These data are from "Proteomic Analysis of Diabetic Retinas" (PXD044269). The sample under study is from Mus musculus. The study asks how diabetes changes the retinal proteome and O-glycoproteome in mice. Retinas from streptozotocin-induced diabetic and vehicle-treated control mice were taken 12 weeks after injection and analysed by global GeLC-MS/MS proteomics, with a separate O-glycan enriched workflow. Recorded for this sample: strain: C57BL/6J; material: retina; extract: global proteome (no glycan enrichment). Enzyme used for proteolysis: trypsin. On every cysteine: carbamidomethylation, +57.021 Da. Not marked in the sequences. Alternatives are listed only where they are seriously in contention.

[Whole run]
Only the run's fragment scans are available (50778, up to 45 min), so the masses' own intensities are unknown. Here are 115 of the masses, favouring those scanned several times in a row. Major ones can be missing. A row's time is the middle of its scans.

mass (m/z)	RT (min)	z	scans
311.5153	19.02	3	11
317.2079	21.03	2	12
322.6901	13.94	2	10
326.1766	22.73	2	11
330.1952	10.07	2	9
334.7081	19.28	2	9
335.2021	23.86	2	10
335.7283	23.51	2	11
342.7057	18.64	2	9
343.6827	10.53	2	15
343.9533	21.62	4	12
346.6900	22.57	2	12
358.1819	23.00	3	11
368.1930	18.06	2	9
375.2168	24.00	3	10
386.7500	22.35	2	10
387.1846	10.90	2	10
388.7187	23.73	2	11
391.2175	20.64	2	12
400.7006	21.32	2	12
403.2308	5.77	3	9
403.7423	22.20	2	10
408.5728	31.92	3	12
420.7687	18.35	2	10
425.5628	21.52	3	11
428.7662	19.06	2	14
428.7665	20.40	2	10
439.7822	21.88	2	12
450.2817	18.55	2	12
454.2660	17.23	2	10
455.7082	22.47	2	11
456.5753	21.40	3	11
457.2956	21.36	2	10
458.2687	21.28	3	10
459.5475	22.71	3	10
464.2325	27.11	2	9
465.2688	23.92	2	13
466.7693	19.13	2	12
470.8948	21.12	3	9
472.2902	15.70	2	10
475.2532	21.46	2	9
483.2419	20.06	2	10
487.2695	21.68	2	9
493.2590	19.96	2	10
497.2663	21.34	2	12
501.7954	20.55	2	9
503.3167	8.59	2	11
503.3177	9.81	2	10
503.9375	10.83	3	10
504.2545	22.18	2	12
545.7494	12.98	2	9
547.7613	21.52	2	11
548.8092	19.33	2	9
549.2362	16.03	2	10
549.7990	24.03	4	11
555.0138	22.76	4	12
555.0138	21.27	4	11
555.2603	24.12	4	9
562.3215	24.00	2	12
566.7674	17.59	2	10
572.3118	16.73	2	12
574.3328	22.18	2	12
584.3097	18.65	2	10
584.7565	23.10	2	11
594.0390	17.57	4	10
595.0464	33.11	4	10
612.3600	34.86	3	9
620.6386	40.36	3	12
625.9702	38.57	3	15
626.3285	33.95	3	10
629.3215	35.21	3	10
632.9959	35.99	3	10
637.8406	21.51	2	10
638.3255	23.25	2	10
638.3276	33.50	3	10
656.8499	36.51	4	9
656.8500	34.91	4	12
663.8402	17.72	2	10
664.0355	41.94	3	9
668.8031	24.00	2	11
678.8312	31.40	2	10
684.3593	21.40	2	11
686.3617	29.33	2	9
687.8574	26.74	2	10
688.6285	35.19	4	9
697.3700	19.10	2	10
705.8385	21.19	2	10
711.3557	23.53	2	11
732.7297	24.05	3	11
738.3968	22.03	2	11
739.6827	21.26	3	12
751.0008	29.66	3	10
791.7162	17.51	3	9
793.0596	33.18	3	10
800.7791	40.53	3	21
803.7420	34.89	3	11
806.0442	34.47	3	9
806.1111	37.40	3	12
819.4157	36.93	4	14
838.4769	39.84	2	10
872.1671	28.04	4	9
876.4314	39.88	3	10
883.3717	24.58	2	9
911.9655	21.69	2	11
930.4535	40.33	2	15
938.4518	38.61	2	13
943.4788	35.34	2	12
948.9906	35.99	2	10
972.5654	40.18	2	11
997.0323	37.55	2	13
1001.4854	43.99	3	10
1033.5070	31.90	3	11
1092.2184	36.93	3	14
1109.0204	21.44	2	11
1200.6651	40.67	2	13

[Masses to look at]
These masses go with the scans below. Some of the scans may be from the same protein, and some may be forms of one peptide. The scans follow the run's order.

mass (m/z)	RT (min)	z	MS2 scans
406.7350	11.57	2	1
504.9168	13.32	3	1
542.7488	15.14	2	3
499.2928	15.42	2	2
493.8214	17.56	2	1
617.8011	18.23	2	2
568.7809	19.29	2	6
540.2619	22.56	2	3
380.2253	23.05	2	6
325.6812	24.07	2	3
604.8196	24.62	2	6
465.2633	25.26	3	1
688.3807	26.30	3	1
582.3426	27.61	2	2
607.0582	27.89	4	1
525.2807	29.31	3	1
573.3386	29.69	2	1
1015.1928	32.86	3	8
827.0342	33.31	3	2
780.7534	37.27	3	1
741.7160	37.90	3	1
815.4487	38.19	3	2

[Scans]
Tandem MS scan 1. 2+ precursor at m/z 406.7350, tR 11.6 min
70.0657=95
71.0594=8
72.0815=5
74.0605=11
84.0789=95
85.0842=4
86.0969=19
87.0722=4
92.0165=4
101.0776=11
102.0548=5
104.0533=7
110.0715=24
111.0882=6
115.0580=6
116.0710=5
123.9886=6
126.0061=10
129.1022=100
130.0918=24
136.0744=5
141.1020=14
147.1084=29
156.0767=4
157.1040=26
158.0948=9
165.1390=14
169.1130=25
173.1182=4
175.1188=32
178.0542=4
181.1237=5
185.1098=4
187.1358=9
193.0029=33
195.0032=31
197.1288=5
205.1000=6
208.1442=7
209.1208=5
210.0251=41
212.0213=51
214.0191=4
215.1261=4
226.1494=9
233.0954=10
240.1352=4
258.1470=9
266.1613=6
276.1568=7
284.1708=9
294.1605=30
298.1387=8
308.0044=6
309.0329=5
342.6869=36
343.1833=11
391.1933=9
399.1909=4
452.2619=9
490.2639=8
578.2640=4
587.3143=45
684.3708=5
Plausible peptides:
1. KPPVSER [99%]
Source protein: Protein unc-119 homolog A (Unc119, Q9Z2R6)
Peaks accounted for: 70.07: imm(P) | 587.31: y5 | 342.69: y6^2+ | 175.12: y1 | 294.16: y5^2+ | 391.19: y3 | 158.09: y1-NH3 | 490.26: y4 | 208.14: b2-H2O | 684.37: y6 | 72.08: imm(V) | 102.05: imm(E)

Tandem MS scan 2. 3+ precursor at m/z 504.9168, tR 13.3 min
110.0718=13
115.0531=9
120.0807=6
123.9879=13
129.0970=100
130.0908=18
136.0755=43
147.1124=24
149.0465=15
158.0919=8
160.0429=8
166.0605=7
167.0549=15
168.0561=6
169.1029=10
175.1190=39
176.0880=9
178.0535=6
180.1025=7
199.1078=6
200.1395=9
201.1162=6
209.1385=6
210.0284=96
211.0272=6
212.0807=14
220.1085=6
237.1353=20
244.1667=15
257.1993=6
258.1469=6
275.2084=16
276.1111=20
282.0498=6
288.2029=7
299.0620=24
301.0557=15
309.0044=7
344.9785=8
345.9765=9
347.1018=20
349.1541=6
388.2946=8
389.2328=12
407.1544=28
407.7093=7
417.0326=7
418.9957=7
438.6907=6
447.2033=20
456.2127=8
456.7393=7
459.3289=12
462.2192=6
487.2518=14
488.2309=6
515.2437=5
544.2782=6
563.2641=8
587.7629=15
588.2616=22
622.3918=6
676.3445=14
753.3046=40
Plausible peptides:
1. M(ox)KAEDGENYAIKK [90%]
Source protein: Tubulin-specific chaperone A (Tbca, P48428)
Peaks accounted for: 136.08: imm(Y) | 147.11: y1 | 275.21: y2 | 459.33: y4 | 388.29: y3 | 622.39: y5 | 257.20: y2-H2O

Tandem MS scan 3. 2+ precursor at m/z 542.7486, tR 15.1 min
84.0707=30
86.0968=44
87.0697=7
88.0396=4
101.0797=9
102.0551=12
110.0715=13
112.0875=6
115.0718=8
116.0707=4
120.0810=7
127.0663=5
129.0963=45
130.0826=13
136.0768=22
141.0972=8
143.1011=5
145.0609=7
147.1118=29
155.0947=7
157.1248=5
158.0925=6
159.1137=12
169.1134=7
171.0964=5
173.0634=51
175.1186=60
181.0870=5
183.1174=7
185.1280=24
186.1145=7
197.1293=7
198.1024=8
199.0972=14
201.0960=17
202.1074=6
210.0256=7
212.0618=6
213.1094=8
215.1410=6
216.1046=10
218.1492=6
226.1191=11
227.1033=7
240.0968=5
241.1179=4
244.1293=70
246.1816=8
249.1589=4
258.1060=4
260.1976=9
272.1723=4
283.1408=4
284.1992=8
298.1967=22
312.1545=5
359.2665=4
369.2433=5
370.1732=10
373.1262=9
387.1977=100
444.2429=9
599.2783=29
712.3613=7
Plausible peptides:
1. DGAELPDPDR [90%]
Source protein: Cell adhesion molecule 2 (Cadm2, Q8BLQ9)
Peaks accounted for: 387.20: y3 | 175.12: y1 | 86.10: imm(L/I) | 599.28: y5 | 102.06: imm(E) | 370.17: y3-NH3 | 712.36: y6 | 145.06: a2 | 112.09: imm(R-NH3) | 158.09: y1-NH3 | 240.10: internal GAE-H2O | 88.04: a1 | 258.11: internal GAE

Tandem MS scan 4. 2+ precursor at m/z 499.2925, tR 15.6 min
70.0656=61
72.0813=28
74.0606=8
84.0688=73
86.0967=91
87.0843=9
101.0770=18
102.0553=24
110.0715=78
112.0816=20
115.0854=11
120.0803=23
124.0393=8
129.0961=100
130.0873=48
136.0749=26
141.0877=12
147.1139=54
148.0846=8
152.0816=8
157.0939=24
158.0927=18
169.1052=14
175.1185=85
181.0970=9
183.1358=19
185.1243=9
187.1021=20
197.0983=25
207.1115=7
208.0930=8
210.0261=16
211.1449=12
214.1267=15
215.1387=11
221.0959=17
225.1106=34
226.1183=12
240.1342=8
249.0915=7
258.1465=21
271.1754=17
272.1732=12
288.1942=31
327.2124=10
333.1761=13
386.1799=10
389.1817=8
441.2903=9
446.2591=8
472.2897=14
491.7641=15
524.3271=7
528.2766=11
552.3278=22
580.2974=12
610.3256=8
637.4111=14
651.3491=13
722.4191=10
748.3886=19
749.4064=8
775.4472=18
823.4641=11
Plausible peptides:
1. GRLPQLGEK [99%]
Source protein: Cell cycle and apoptosis regulator protein 2 (Ccar2, Q8VDP4)
Peaks accounted for: 86.10: imm(L/I) | 70.07: imm(P) | 147.11: y1 | 130.09: y1-NH3 | 102.06: imm(E) | 552.33: b5 | 258.15: y2-H2O | 214.13: b2 | 333.18: y3 | 722.42: b7 | 327.21: b3 | 446.26: y4 | 524.33: a5

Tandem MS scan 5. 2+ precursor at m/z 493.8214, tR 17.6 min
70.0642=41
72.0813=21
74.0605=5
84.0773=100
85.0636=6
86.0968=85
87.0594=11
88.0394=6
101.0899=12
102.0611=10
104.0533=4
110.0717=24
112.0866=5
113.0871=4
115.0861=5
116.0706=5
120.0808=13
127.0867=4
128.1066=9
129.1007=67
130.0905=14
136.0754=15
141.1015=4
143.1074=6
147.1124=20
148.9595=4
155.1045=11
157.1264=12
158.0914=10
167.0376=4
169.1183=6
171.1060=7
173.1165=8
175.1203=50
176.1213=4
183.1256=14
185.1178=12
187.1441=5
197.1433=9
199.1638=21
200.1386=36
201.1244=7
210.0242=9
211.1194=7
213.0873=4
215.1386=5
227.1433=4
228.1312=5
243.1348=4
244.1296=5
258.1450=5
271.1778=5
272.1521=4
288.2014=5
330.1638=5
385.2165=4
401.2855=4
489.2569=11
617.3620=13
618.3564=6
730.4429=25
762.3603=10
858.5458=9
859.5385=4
Plausible peptides:
1. KKLSELLR [98%]
Source protein: Heat shock protein HSP 90-alpha (Hsp90aa1, P07901)
Peaks accounted for: 86.10: imm(L/I) | 175.12: y1 | 730.44: y6 | 617.36: y5 | 158.09: y1-NH3 | 858.55: y7 | 112.09: imm(R-NH3) | 271.18: y2-NH3 | 288.20: y2 | 330.16: internal LSE | 176.12: y1 iso1 | 401.29: y3

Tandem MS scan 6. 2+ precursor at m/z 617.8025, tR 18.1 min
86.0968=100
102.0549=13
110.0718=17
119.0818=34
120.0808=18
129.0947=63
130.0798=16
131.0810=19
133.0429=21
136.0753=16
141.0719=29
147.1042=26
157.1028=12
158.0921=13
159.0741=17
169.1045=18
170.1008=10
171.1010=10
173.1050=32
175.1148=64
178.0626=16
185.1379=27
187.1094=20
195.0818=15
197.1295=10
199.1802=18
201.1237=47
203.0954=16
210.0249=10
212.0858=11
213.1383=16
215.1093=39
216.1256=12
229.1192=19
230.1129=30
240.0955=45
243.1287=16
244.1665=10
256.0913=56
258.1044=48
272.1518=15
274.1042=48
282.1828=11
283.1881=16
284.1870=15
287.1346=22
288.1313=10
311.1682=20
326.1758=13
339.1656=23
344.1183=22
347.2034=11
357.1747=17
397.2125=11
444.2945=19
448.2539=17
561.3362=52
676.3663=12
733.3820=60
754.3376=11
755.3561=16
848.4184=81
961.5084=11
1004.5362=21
Plausible peptides:
1. ASDLDGDLTATR [99%]
Source protein: Reticulocalbin-1 (Rcn1, Q05186)
Peaks accounted for: 86.10: imm(L/I) | 848.42: y8 | 733.38: y7 | 256.09: b3-H2O | 561.34: y5 | 274.10: b3 | 131.08: a2 | 159.07: b2 | 448.25: y4 | 158.09: y1-NH3 | 676.37: y6 | 347.20: y3 | 961.51: y9

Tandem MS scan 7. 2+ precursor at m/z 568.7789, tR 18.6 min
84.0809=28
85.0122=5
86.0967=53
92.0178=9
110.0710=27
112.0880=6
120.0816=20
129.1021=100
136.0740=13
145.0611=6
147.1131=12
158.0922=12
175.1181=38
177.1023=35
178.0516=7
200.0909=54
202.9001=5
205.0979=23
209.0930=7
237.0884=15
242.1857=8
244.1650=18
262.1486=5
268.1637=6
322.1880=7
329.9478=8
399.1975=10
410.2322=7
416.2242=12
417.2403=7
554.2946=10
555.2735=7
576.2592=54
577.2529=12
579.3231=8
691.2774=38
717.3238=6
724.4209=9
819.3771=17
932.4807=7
Plausible peptides:
1. GFLKDCPSGR [99%]
Source protein: Visinin-like protein 1 (Vsnl1, P62761)
Peaks accounted for: 576.26: y5 | 86.10: imm(L/I) | 175.12: y1 | 691.28: y6 | 177.10: a2 | 84.08: imm(K-NH3) | 205.10: b2 | 120.08: imm(F) | 819.38: y7 | 416.22: y4 | 158.09: y1-NH3 | 399.20: y4-NH3 | 242.19: internal LK | 112.09: imm(R-NH3) | 145.06: internal SG

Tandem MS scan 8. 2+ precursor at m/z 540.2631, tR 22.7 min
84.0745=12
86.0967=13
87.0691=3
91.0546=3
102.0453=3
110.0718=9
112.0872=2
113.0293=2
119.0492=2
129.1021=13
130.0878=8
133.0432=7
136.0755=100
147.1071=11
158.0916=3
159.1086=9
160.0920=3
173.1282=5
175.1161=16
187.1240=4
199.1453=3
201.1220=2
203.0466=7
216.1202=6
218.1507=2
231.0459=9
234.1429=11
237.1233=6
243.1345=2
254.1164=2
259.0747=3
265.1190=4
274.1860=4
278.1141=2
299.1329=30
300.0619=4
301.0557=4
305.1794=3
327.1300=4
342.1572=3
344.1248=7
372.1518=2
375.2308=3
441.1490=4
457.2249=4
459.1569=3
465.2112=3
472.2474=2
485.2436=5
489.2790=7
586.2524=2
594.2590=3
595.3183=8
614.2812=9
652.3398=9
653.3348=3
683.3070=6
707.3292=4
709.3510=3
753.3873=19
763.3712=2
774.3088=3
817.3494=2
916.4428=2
Plausible peptides:
1. YYTYNTVR [99%]
Source protein: Prolactin-inducible protein homolog (Pip, P02816)
Peaks accounted for: 136.08: imm(Y) | 299.13: a2 | 753.39: y6 | 175.12: y1 | 652.34: y5 | 489.28: y4 | 274.19: y2 | 327.13: b2 | 375.23: y3 | 158.09: y1-NH3 | 472.25: y4-NH3 | 916.44: y7 | 112.09: imm(R-NH3)

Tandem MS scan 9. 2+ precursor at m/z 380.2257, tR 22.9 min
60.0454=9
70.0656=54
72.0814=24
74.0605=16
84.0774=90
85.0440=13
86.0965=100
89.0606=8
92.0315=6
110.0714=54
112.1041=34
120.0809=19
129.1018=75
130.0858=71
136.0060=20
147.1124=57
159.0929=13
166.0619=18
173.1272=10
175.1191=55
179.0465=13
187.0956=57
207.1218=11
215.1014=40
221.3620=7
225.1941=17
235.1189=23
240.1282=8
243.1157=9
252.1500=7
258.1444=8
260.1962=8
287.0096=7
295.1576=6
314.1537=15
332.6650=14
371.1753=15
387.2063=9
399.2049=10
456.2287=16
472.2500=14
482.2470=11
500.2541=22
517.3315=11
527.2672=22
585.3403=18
Plausible peptides: unassigned

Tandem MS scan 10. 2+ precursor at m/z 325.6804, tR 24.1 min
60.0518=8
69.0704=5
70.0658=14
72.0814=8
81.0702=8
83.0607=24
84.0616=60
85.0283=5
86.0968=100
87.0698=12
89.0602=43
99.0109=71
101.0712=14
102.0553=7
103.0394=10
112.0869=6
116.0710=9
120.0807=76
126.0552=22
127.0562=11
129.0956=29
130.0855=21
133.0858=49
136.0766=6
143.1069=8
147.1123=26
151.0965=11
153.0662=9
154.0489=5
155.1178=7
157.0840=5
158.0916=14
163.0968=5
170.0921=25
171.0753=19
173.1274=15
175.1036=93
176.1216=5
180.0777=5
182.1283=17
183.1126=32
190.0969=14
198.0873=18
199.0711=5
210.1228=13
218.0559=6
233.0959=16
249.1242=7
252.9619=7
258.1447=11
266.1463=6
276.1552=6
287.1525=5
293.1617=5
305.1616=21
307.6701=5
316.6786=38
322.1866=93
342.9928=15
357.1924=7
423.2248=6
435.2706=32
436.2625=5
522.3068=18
Plausible peptides: unassigned

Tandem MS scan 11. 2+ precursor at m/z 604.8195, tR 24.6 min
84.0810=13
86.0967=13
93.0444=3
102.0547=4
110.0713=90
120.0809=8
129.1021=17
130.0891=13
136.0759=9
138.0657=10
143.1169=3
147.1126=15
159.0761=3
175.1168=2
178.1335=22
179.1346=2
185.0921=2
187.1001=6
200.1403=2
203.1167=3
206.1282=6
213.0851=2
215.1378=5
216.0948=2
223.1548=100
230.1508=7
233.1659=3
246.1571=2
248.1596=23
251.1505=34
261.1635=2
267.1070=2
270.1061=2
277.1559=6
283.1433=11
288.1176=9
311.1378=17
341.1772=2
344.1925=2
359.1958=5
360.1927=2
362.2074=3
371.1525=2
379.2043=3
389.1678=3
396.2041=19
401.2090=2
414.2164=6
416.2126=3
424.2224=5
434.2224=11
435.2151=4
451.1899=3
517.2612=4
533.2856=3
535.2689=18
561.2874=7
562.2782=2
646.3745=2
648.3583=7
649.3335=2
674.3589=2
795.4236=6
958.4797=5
Plausible peptides:
1. HIYFITGETK [99%]
Source protein: Heat shock protein HSP 90-alpha (Hsp90aa1, P07901)
Peaks accounted for: 223.15: a2 | 110.07: imm(H) | 251.15: b2 | 248.16: y2 | 396.20: b3-H2O | 535.27: y5 | 129.10: y1-H2O | 311.14: internal YF | 147.11: y1 | 86.10: imm(L/I) | 84.08: imm(K-NH3) | 434.22: y4 | 283.14: internal YF-CO | 136.08: imm(Y) | 288.12: internal TGE | 120.08: imm(F) | 648.36: y6 | 230.15: y2-H2O | 561.29: b4 | 277.16: internal IY | 414.22: b3 | 795.42: y7 | 958.48: y8 | 359.20: y3-H2O | 424.22: internal IYF | 215.14: internal IT | 102.05: imm(E) | 517.26: y5-H2O | 416.21: y4-H2O | 159.08: internal TG | 379.20: b6-H2O^2+ | 389.17: internal TGET | 533.29: a4 | 362.21: internal FIT | 674.36: b5 | 270.11: internal TGE-H2O | 646.37: a5

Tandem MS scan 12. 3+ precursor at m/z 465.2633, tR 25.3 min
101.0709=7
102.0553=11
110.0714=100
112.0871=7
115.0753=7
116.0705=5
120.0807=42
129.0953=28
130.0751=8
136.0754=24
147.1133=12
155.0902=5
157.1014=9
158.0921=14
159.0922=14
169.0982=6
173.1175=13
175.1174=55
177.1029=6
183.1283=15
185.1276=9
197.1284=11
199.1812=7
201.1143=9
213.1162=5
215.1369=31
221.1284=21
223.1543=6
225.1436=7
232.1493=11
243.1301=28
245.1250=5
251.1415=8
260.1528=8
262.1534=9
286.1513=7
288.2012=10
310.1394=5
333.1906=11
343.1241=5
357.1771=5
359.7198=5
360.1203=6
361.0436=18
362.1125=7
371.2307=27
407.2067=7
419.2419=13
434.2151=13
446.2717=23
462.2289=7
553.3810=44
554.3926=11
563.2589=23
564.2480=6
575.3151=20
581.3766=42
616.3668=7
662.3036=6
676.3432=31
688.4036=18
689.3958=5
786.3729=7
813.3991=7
Plausible peptides:
1. RLTPLHLEMQR [99%]
Source protein: Cell cycle and apoptosis regulator protein 2 (Ccar2, Q8VDP4)
Peaks accounted for: 110.07: imm(H) | 175.12: y1 | 553.38: a5 | 581.38: b5 | 676.34: y5 | 563.26: y4 | 158.09: y1-NH3 | 434.22: y3 | 102.06: imm(E) | 407.21: y6^2+ | 286.15: y2-NH3 | 101.07: imm(Q) | 112.09: imm(R-NH3) | 813.40: y6 | 359.72: b6^2+

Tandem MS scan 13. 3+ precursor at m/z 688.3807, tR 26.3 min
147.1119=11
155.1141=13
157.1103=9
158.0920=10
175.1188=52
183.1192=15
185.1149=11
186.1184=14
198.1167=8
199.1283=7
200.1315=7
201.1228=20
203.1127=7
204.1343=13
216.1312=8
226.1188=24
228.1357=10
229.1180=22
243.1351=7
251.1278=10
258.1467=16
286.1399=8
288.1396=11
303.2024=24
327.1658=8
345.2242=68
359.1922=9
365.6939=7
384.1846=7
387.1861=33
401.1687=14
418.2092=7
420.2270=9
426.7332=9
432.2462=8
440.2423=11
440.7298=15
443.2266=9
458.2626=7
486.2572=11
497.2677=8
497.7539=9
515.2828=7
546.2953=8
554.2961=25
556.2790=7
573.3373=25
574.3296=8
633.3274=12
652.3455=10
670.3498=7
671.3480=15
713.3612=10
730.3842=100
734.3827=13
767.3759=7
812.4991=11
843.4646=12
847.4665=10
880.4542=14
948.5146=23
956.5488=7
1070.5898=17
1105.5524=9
Plausible peptides:
1. LDSGKELHINLIPSKQDR [98%]
Source protein: Heat shock protein HSP 90-alpha (Hsp90aa1, P07901)
Peaks accounted for: 730.38: y6 | 175.12: y1 | 554.30: b10^2+ | 229.12: b2 | 201.12: a2 | 1070.59: y9 | 440.73: b8^2+ | 880.45: b8 | 843.46: y7 | 633.33: y5 | 713.36: y6-NH3 | 158.09: y1-NH3 | 546.30: y4 | 497.27: b9^2+ | 365.69: y6^2+ | 418.21: y3 | 956.55: y8

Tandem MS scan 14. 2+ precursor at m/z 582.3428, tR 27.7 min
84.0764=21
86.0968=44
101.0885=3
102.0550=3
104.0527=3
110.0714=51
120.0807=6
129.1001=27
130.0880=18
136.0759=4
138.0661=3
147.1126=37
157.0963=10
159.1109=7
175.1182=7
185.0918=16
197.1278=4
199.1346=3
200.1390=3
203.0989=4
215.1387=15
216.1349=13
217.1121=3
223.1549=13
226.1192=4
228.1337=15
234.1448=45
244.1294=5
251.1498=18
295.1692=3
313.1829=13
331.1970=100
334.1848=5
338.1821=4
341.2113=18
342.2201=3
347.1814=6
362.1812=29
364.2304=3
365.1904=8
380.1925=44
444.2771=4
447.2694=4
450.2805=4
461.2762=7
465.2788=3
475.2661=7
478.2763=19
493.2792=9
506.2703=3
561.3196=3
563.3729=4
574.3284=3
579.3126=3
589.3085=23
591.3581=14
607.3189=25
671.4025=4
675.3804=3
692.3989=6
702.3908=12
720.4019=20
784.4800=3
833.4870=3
Plausible peptides:
1. ELHINLIPSK [99%]
Source protein: Heat shock protein HSP 90-alpha (Hsp90aa1, P07901)
Peaks accounted for: 331.20: y3 | 110.07: imm(H) | 234.14: y2 | 380.19: b3 | 86.10: imm(L/I) | 147.11: y1 | 362.18: b3-H2O | 607.32: b5 | 589.31: b5-H2O | 720.40: b6 | 478.28: internal LHIN | 251.15: internal LH | 130.09: y1-NH3 | 185.09: internal PS | 228.13: internal IN | 215.14: a2 | 223.15: internal LH-CO | 216.13: y2-H2O | 313.18: y3-H2O | 702.39: b6-H2O | 157.10: internal PS-CO | 493.28: b4 | 365.19: internal HIN | 461.28: y8^2+ | 475.27: b4-H2O | 671.40: y6 | 444.28: y4 | 465.28: a4 | 200.14: internal IN-CO | 833.49: b7 | 102.06: a1

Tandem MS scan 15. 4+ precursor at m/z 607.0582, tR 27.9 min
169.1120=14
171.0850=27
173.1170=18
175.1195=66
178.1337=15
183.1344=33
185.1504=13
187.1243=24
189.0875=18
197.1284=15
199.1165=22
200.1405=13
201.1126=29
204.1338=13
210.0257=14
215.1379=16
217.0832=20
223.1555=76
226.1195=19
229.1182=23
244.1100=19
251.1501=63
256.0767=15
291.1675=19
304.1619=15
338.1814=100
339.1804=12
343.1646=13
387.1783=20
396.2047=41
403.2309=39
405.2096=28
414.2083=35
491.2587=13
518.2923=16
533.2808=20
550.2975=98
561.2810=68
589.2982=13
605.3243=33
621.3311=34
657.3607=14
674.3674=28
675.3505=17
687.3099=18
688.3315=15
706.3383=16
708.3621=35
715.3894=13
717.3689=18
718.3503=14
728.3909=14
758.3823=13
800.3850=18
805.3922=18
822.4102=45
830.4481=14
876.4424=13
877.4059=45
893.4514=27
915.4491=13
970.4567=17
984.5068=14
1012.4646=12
Against scan 11, this peptide measures about 1216.58 Da heavier. Shared peaks include that scan's b2, b3, b4 and b5.
Plausible peptides:
1. HIYFITGETKDQVANSAFVER [99%]
Source protein: Heat shock protein HSP 90-alpha (Hsp90aa1, P07901)
Peaks accounted for: 550.30: y4 | 223.16: a2 | 561.28: b4 | 175.12: y1 | 251.15: b2 | 822.41: y7 | 396.20: b3-H2O | 403.23: y3 | 414.21: b3 | 708.36: y6 | 621.33: y5 | 674.37: b5 | 893.45: y8 | 229.12: internal VE | 533.28: y4-NH3 | 717.37: b12^2+ | 805.39: y7-NH3 | 215.14: internal IT | 197.13: internal IT-H2O | 304.16: y2 | 758.38: b13-NH3^2+ | 876.44: y16^2+

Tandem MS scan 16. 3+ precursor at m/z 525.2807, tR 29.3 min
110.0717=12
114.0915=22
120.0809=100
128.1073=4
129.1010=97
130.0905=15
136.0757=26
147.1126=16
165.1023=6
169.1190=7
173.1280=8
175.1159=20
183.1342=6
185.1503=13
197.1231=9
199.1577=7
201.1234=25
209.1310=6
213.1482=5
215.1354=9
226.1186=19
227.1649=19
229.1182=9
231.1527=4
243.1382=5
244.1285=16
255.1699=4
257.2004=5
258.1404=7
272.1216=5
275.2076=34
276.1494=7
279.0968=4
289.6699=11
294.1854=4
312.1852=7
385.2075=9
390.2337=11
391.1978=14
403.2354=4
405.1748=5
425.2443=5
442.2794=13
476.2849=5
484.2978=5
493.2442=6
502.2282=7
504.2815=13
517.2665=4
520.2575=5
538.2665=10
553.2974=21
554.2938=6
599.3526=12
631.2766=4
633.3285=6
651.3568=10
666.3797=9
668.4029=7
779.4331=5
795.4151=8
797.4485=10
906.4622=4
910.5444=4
Plausible peptides:
1. FKDIFQEIYDKK [99%]
Source protein: Isocitrate dehydrogenase [NADP] cytoplasmic (Idh1, O88844)
Peaks accounted for: 120.08: imm(F) | 129.10: y1-H2O | 275.21: y2 | 136.08: imm(Y) | 553.30: y4 | 147.11: y1 | 244.13: b4-NH3^2+ | 391.20: b3 | 504.28: b4 | 390.23: y3 | 666.38: y5 | 476.28: a4 | 405.17: internal FQE | 906.46: y7-NH3

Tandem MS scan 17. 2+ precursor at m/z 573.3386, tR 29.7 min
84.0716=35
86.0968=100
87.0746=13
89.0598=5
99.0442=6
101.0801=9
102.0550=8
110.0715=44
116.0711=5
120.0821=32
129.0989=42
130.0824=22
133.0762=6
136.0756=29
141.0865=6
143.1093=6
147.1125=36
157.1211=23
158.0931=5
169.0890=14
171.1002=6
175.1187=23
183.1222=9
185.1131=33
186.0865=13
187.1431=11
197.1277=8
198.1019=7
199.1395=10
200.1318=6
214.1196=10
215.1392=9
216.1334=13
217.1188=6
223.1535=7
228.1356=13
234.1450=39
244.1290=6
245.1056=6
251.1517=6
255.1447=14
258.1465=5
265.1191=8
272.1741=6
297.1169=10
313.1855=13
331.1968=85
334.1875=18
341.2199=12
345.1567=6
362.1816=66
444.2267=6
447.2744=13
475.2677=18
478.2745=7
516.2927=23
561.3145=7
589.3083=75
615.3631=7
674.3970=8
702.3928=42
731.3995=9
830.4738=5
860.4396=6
Against scan 14, this peptide measures about 18.01 Da lighter. The peaks in common include scan 14's y1, y2 and y3. Shifted by that mass: that scan's b3 to 362.18, b4 to 475.27, b5 to 589.31, b6 to 702.39.
Plausible peptides:
1. (pyro)-ELHINLIPSK [75%]
Source protein: Heat shock protein HSP 90-alpha (Hsp90aa1, P07901), if the peptide is right
Peaks accounted for: 86.10: imm(L/I) | 331.20: y3 | 589.31: b5 | 362.18: b3 | 110.07: imm(H) | 702.39: b6 | 234.15: y2 | 147.11: y1 | 334.19: a3 | 475.27: b4 | 313.19: y3-H2O | 216.13: y2-H2O | 228.14: internal IN | 341.22: internal INL | 674.40: a6 | 197.13: a2 | 102.06: imm(E) | 561.31: a5 | 478.27: internal LHIN | 223.15: internal LH-CO | 217.12: y2-NH3 | 251.15: internal LH

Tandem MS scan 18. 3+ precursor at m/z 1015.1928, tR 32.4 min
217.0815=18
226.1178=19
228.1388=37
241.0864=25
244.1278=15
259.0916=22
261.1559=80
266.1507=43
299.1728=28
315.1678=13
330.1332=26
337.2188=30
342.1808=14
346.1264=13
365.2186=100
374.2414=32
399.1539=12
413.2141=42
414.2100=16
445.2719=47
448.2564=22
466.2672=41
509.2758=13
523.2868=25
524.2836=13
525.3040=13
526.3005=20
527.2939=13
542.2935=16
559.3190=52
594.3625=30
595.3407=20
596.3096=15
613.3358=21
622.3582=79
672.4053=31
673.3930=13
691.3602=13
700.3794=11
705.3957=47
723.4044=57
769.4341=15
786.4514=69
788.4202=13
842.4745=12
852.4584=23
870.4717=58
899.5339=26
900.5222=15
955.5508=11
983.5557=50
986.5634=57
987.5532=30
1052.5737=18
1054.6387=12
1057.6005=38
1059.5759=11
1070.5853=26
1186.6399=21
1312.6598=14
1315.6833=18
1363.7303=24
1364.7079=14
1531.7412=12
Plausible peptides:
1. TVPPAVTGVTFLSGGQSEEEASINLNAINK [99%]
Source protein: Fructose-bisphosphate aldolase A (Aldoa, P05064)
Peaks accounted for: 365.22: internal VPPA | 261.16: y2 | 786.45: y7 | 723.40: b8 | 986.56: y9 | 559.32: y5 | 445.27: y4 | 705.40: b8-H2O | 266.15: internal PPA | 413.21: internal NLNA | 466.27: b5 | 1057.60: y10 | 374.24: y3 | 672.41: y6 | 299.17: internal LNA | 1070.59: b11 | 899.53: y8 | 523.29: internal PPAVTG | 259.09: internal EE | 448.26: b5-H2O | 1186.64: y11 | 1052.57: b11-H2O | 217.08: internal SE | 1315.68: y12 | 542.29: y5-NH3 | 244.13: y2-NH3 | 1364.71: y27-H2O^2+ | 346.13: internal SEE | 315.17: internal SIN | 525.30: internal PAVTGV | 1531.74: y14

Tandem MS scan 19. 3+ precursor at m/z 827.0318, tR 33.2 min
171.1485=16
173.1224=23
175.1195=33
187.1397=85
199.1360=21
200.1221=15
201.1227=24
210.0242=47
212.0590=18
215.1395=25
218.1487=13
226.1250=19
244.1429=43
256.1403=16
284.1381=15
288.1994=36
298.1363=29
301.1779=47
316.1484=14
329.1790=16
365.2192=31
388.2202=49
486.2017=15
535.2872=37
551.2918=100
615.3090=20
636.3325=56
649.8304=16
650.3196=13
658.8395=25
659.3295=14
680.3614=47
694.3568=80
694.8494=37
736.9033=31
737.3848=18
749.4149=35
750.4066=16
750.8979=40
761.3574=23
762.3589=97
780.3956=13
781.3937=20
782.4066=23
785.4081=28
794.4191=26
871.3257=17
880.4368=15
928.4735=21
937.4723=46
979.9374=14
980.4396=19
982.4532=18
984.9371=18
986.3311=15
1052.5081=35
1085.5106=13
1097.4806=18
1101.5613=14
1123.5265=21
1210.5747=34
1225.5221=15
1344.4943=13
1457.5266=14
Plausible peptides:
1. TINPWSDSSM(ox)SAEEFTDTVFAK [85%]
Source protein: Guanylyl cyclase-activating protein 1 (Guca1a, P43081)
Peaks accounted for: 680.36: y6 | 365.22: y3 | 215.14: b2 | 201.12: y2-NH3 | 928.47: y8 | 781.39: y7 | 329.18: b3 | 218.15: y2

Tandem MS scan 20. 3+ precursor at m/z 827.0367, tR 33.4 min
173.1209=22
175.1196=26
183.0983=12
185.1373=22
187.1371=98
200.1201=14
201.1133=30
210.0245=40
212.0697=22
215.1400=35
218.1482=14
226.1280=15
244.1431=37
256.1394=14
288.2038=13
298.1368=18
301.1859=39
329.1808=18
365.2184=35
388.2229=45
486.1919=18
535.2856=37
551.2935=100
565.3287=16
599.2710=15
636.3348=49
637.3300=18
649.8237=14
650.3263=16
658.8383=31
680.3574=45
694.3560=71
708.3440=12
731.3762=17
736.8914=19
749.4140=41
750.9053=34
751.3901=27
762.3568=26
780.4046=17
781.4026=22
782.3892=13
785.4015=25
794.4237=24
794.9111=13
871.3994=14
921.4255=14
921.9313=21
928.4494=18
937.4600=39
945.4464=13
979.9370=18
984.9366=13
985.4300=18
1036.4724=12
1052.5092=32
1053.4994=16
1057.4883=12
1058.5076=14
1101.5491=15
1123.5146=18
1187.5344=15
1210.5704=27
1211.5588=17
The same precursor as scan 19 and at about the same time. The peaks in common include scan 19's b2, b3, y2, y3, y6 and y7.
Plausible peptides:
1. TINPWSDSSM(ox)SAEEFTDTVFAK [90%]
Source protein: Guanylyl cyclase-activating protein 1 (Guca1a, P43081)
Peaks accounted for: 680.36: y6 | 301.19: a3 | 215.14: b2 | 365.22: y3 | 781.40: y7 | 329.18: b3 | 565.33: y5 | 218.15: y2

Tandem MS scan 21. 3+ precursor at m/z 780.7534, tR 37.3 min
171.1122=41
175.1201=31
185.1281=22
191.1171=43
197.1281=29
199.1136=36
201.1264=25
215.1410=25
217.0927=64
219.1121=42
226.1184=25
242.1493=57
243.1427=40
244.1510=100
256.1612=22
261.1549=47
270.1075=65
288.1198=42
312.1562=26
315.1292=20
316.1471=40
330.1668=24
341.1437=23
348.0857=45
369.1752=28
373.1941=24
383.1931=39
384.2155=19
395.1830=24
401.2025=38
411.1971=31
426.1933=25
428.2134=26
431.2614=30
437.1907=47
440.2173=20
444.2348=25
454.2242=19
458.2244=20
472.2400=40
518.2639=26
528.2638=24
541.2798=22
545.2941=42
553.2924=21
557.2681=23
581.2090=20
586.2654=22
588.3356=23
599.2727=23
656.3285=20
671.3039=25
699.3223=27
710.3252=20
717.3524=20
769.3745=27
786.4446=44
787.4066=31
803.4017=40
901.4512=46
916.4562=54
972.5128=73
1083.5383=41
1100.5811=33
Plausible peptides:
1. ASELAVSEVAGLLQADLQNGLNK [90%]
Source protein: Calcium-transporting ATPase type 2C member 1 (Atp2c1, Q80XR2)
Peaks accounted for: 972.51: y9 | 270.11: b3-H2O | 242.15: internal AGL | 261.15: y2 | 786.44: y7 | 288.12: b3 | 1083.54: y10-NH3 | 243.14: y2-H2O | 472.24: b5 | 383.19: b4-H2O | 401.20: b4 | 1100.58: y10 | 431.26: y4 | 769.37: b8-H2O | 428.21: internal LQAD | 312.16: internal SEL-H2O | 330.17: internal SEL | 553.29: b6-H2O | 315.13: internal QAD | 656.33: y6-NH3 | 454.22: b5-H2O

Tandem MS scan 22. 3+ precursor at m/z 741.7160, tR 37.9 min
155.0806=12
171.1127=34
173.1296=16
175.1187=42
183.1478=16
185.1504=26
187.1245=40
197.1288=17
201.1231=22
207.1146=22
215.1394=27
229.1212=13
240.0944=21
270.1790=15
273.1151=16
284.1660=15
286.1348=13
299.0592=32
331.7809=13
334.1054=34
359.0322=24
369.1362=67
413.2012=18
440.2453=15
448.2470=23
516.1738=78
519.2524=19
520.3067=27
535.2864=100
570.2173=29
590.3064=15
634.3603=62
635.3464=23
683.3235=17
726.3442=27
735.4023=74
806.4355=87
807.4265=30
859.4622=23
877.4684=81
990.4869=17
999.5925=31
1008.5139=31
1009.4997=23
Plausible peptides:
1. GLVSTLQSATEQMAATVSSSVR [90%]
Source protein: Enhancer of mRNA-decapping protein 4 (Edc4, Q3UJB9)
Peaks accounted for: 535.29: y5 | 806.44: y8 | 877.47: y9 | 735.40: y7 | 634.36: y6 | 175.12: y1 | 171.11: b2 | 1008.51: y10 | 215.14: internal TL | 448.25: y4 | 859.46: y9-H2O | 201.12: internal TV | 197.13: internal TL-H2O | 990.49: y10-H2O | 173.13: internal TV-CO | 440.25: b5-H2O | 270.18: b3

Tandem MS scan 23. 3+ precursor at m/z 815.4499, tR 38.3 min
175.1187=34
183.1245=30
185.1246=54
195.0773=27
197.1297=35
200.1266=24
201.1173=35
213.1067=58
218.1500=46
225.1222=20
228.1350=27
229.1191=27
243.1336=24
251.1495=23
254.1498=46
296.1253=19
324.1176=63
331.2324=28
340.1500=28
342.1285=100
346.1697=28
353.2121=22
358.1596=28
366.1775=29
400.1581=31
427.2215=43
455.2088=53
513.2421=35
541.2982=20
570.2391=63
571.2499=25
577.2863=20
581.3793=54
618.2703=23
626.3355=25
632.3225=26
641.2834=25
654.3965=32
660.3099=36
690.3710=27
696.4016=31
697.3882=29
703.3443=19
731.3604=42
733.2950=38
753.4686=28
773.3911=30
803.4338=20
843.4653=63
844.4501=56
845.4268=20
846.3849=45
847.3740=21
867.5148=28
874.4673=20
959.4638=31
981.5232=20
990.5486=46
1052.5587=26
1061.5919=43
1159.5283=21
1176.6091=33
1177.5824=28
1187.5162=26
Plausible peptides:
1. GRLDVLVNNAYAGVQAILNTTNK [60%]
2. LAHPRTVRPGPEAPPNGPPQSIR [10%]
More than one peptide fits the precursor and some of the fragments.
Source protein: Dehydrogenase/reductase SDR family member 1 (Dhrs1, Q99L04), if the peptide is right
Peaks accounted for (best match): 213.11: b4-NH3^2+ | 654.40: b6 | 867.51: b8 | 753.47: b7 | 690.37: y6 | 577.29: y5

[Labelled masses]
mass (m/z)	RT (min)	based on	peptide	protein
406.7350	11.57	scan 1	KPPVSER	Unc119
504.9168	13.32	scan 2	M(ox)KAEDGENYAIKK	Tbca
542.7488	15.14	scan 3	DGAELPDPDR	Cadm2
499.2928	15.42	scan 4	GRLPQLGEK	Ccar2
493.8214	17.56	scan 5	KKLSELLR	Hsp90aa1
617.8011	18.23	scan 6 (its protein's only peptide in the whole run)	ASDLDGDLTATR	Rcn1 (rests on one peptide)
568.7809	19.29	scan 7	GFLKDCPSGR	Vsnl1
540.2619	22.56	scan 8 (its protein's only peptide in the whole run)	YYTYNTVR	Pip (rests on one peptide)
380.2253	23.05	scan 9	unlabelled	-
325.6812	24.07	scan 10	unlabelled	-
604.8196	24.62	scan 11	HIYFITGETK	Hsp90aa1
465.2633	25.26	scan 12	RLTPLHLEMQR	Ccar2
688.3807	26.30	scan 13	LDSGKELHINLIPSKQDR	Hsp90aa1
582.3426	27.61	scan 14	ELHINLIPSK	Hsp90aa1
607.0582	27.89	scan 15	HIYFITGETKDQVANSAFVER	Hsp90aa1
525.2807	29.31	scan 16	FKDIFQEIYDKK	Idh1
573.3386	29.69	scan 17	(pyro)-ELHINLIPSK (uncertain)	Hsp90aa1, if the peptide is right
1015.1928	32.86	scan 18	TVPPAVTGVTFLSGGQSEEEASINLNAINK	Aldoa
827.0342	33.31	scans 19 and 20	TINPWSDSSM(ox)SAEEFTDTVFAK	Guca1a
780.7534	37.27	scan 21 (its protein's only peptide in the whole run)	ASELAVSEVAGLLQADLQNGLNK	Atp2c1 (rests on one peptide)
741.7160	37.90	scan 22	GLVSTLQSATEQMAATVSSSVR	Edc4
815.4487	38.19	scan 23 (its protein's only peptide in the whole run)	GRLDVLVNNAYAGVQAILNTTNK (uncertain)	Dhrs1, if the peptide is right (rests on one peptide)

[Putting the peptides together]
- Scans 4 and 12: 2 peptides of Cell cycle and apoptosis regulator protein 2 (Ccar2, Q8VDP4). These scans cover residues 85-93 and 894-904 of its 922 residues.
- Scans 5, 11, 13, 14 and 15: 5 peptides of Heat shock protein HSP 90-alpha (Hsp90aa1, P07901). These scans cover residues 70-87, 458-465 and 491-511 of its 733 residues. Scan 17 may belong here too.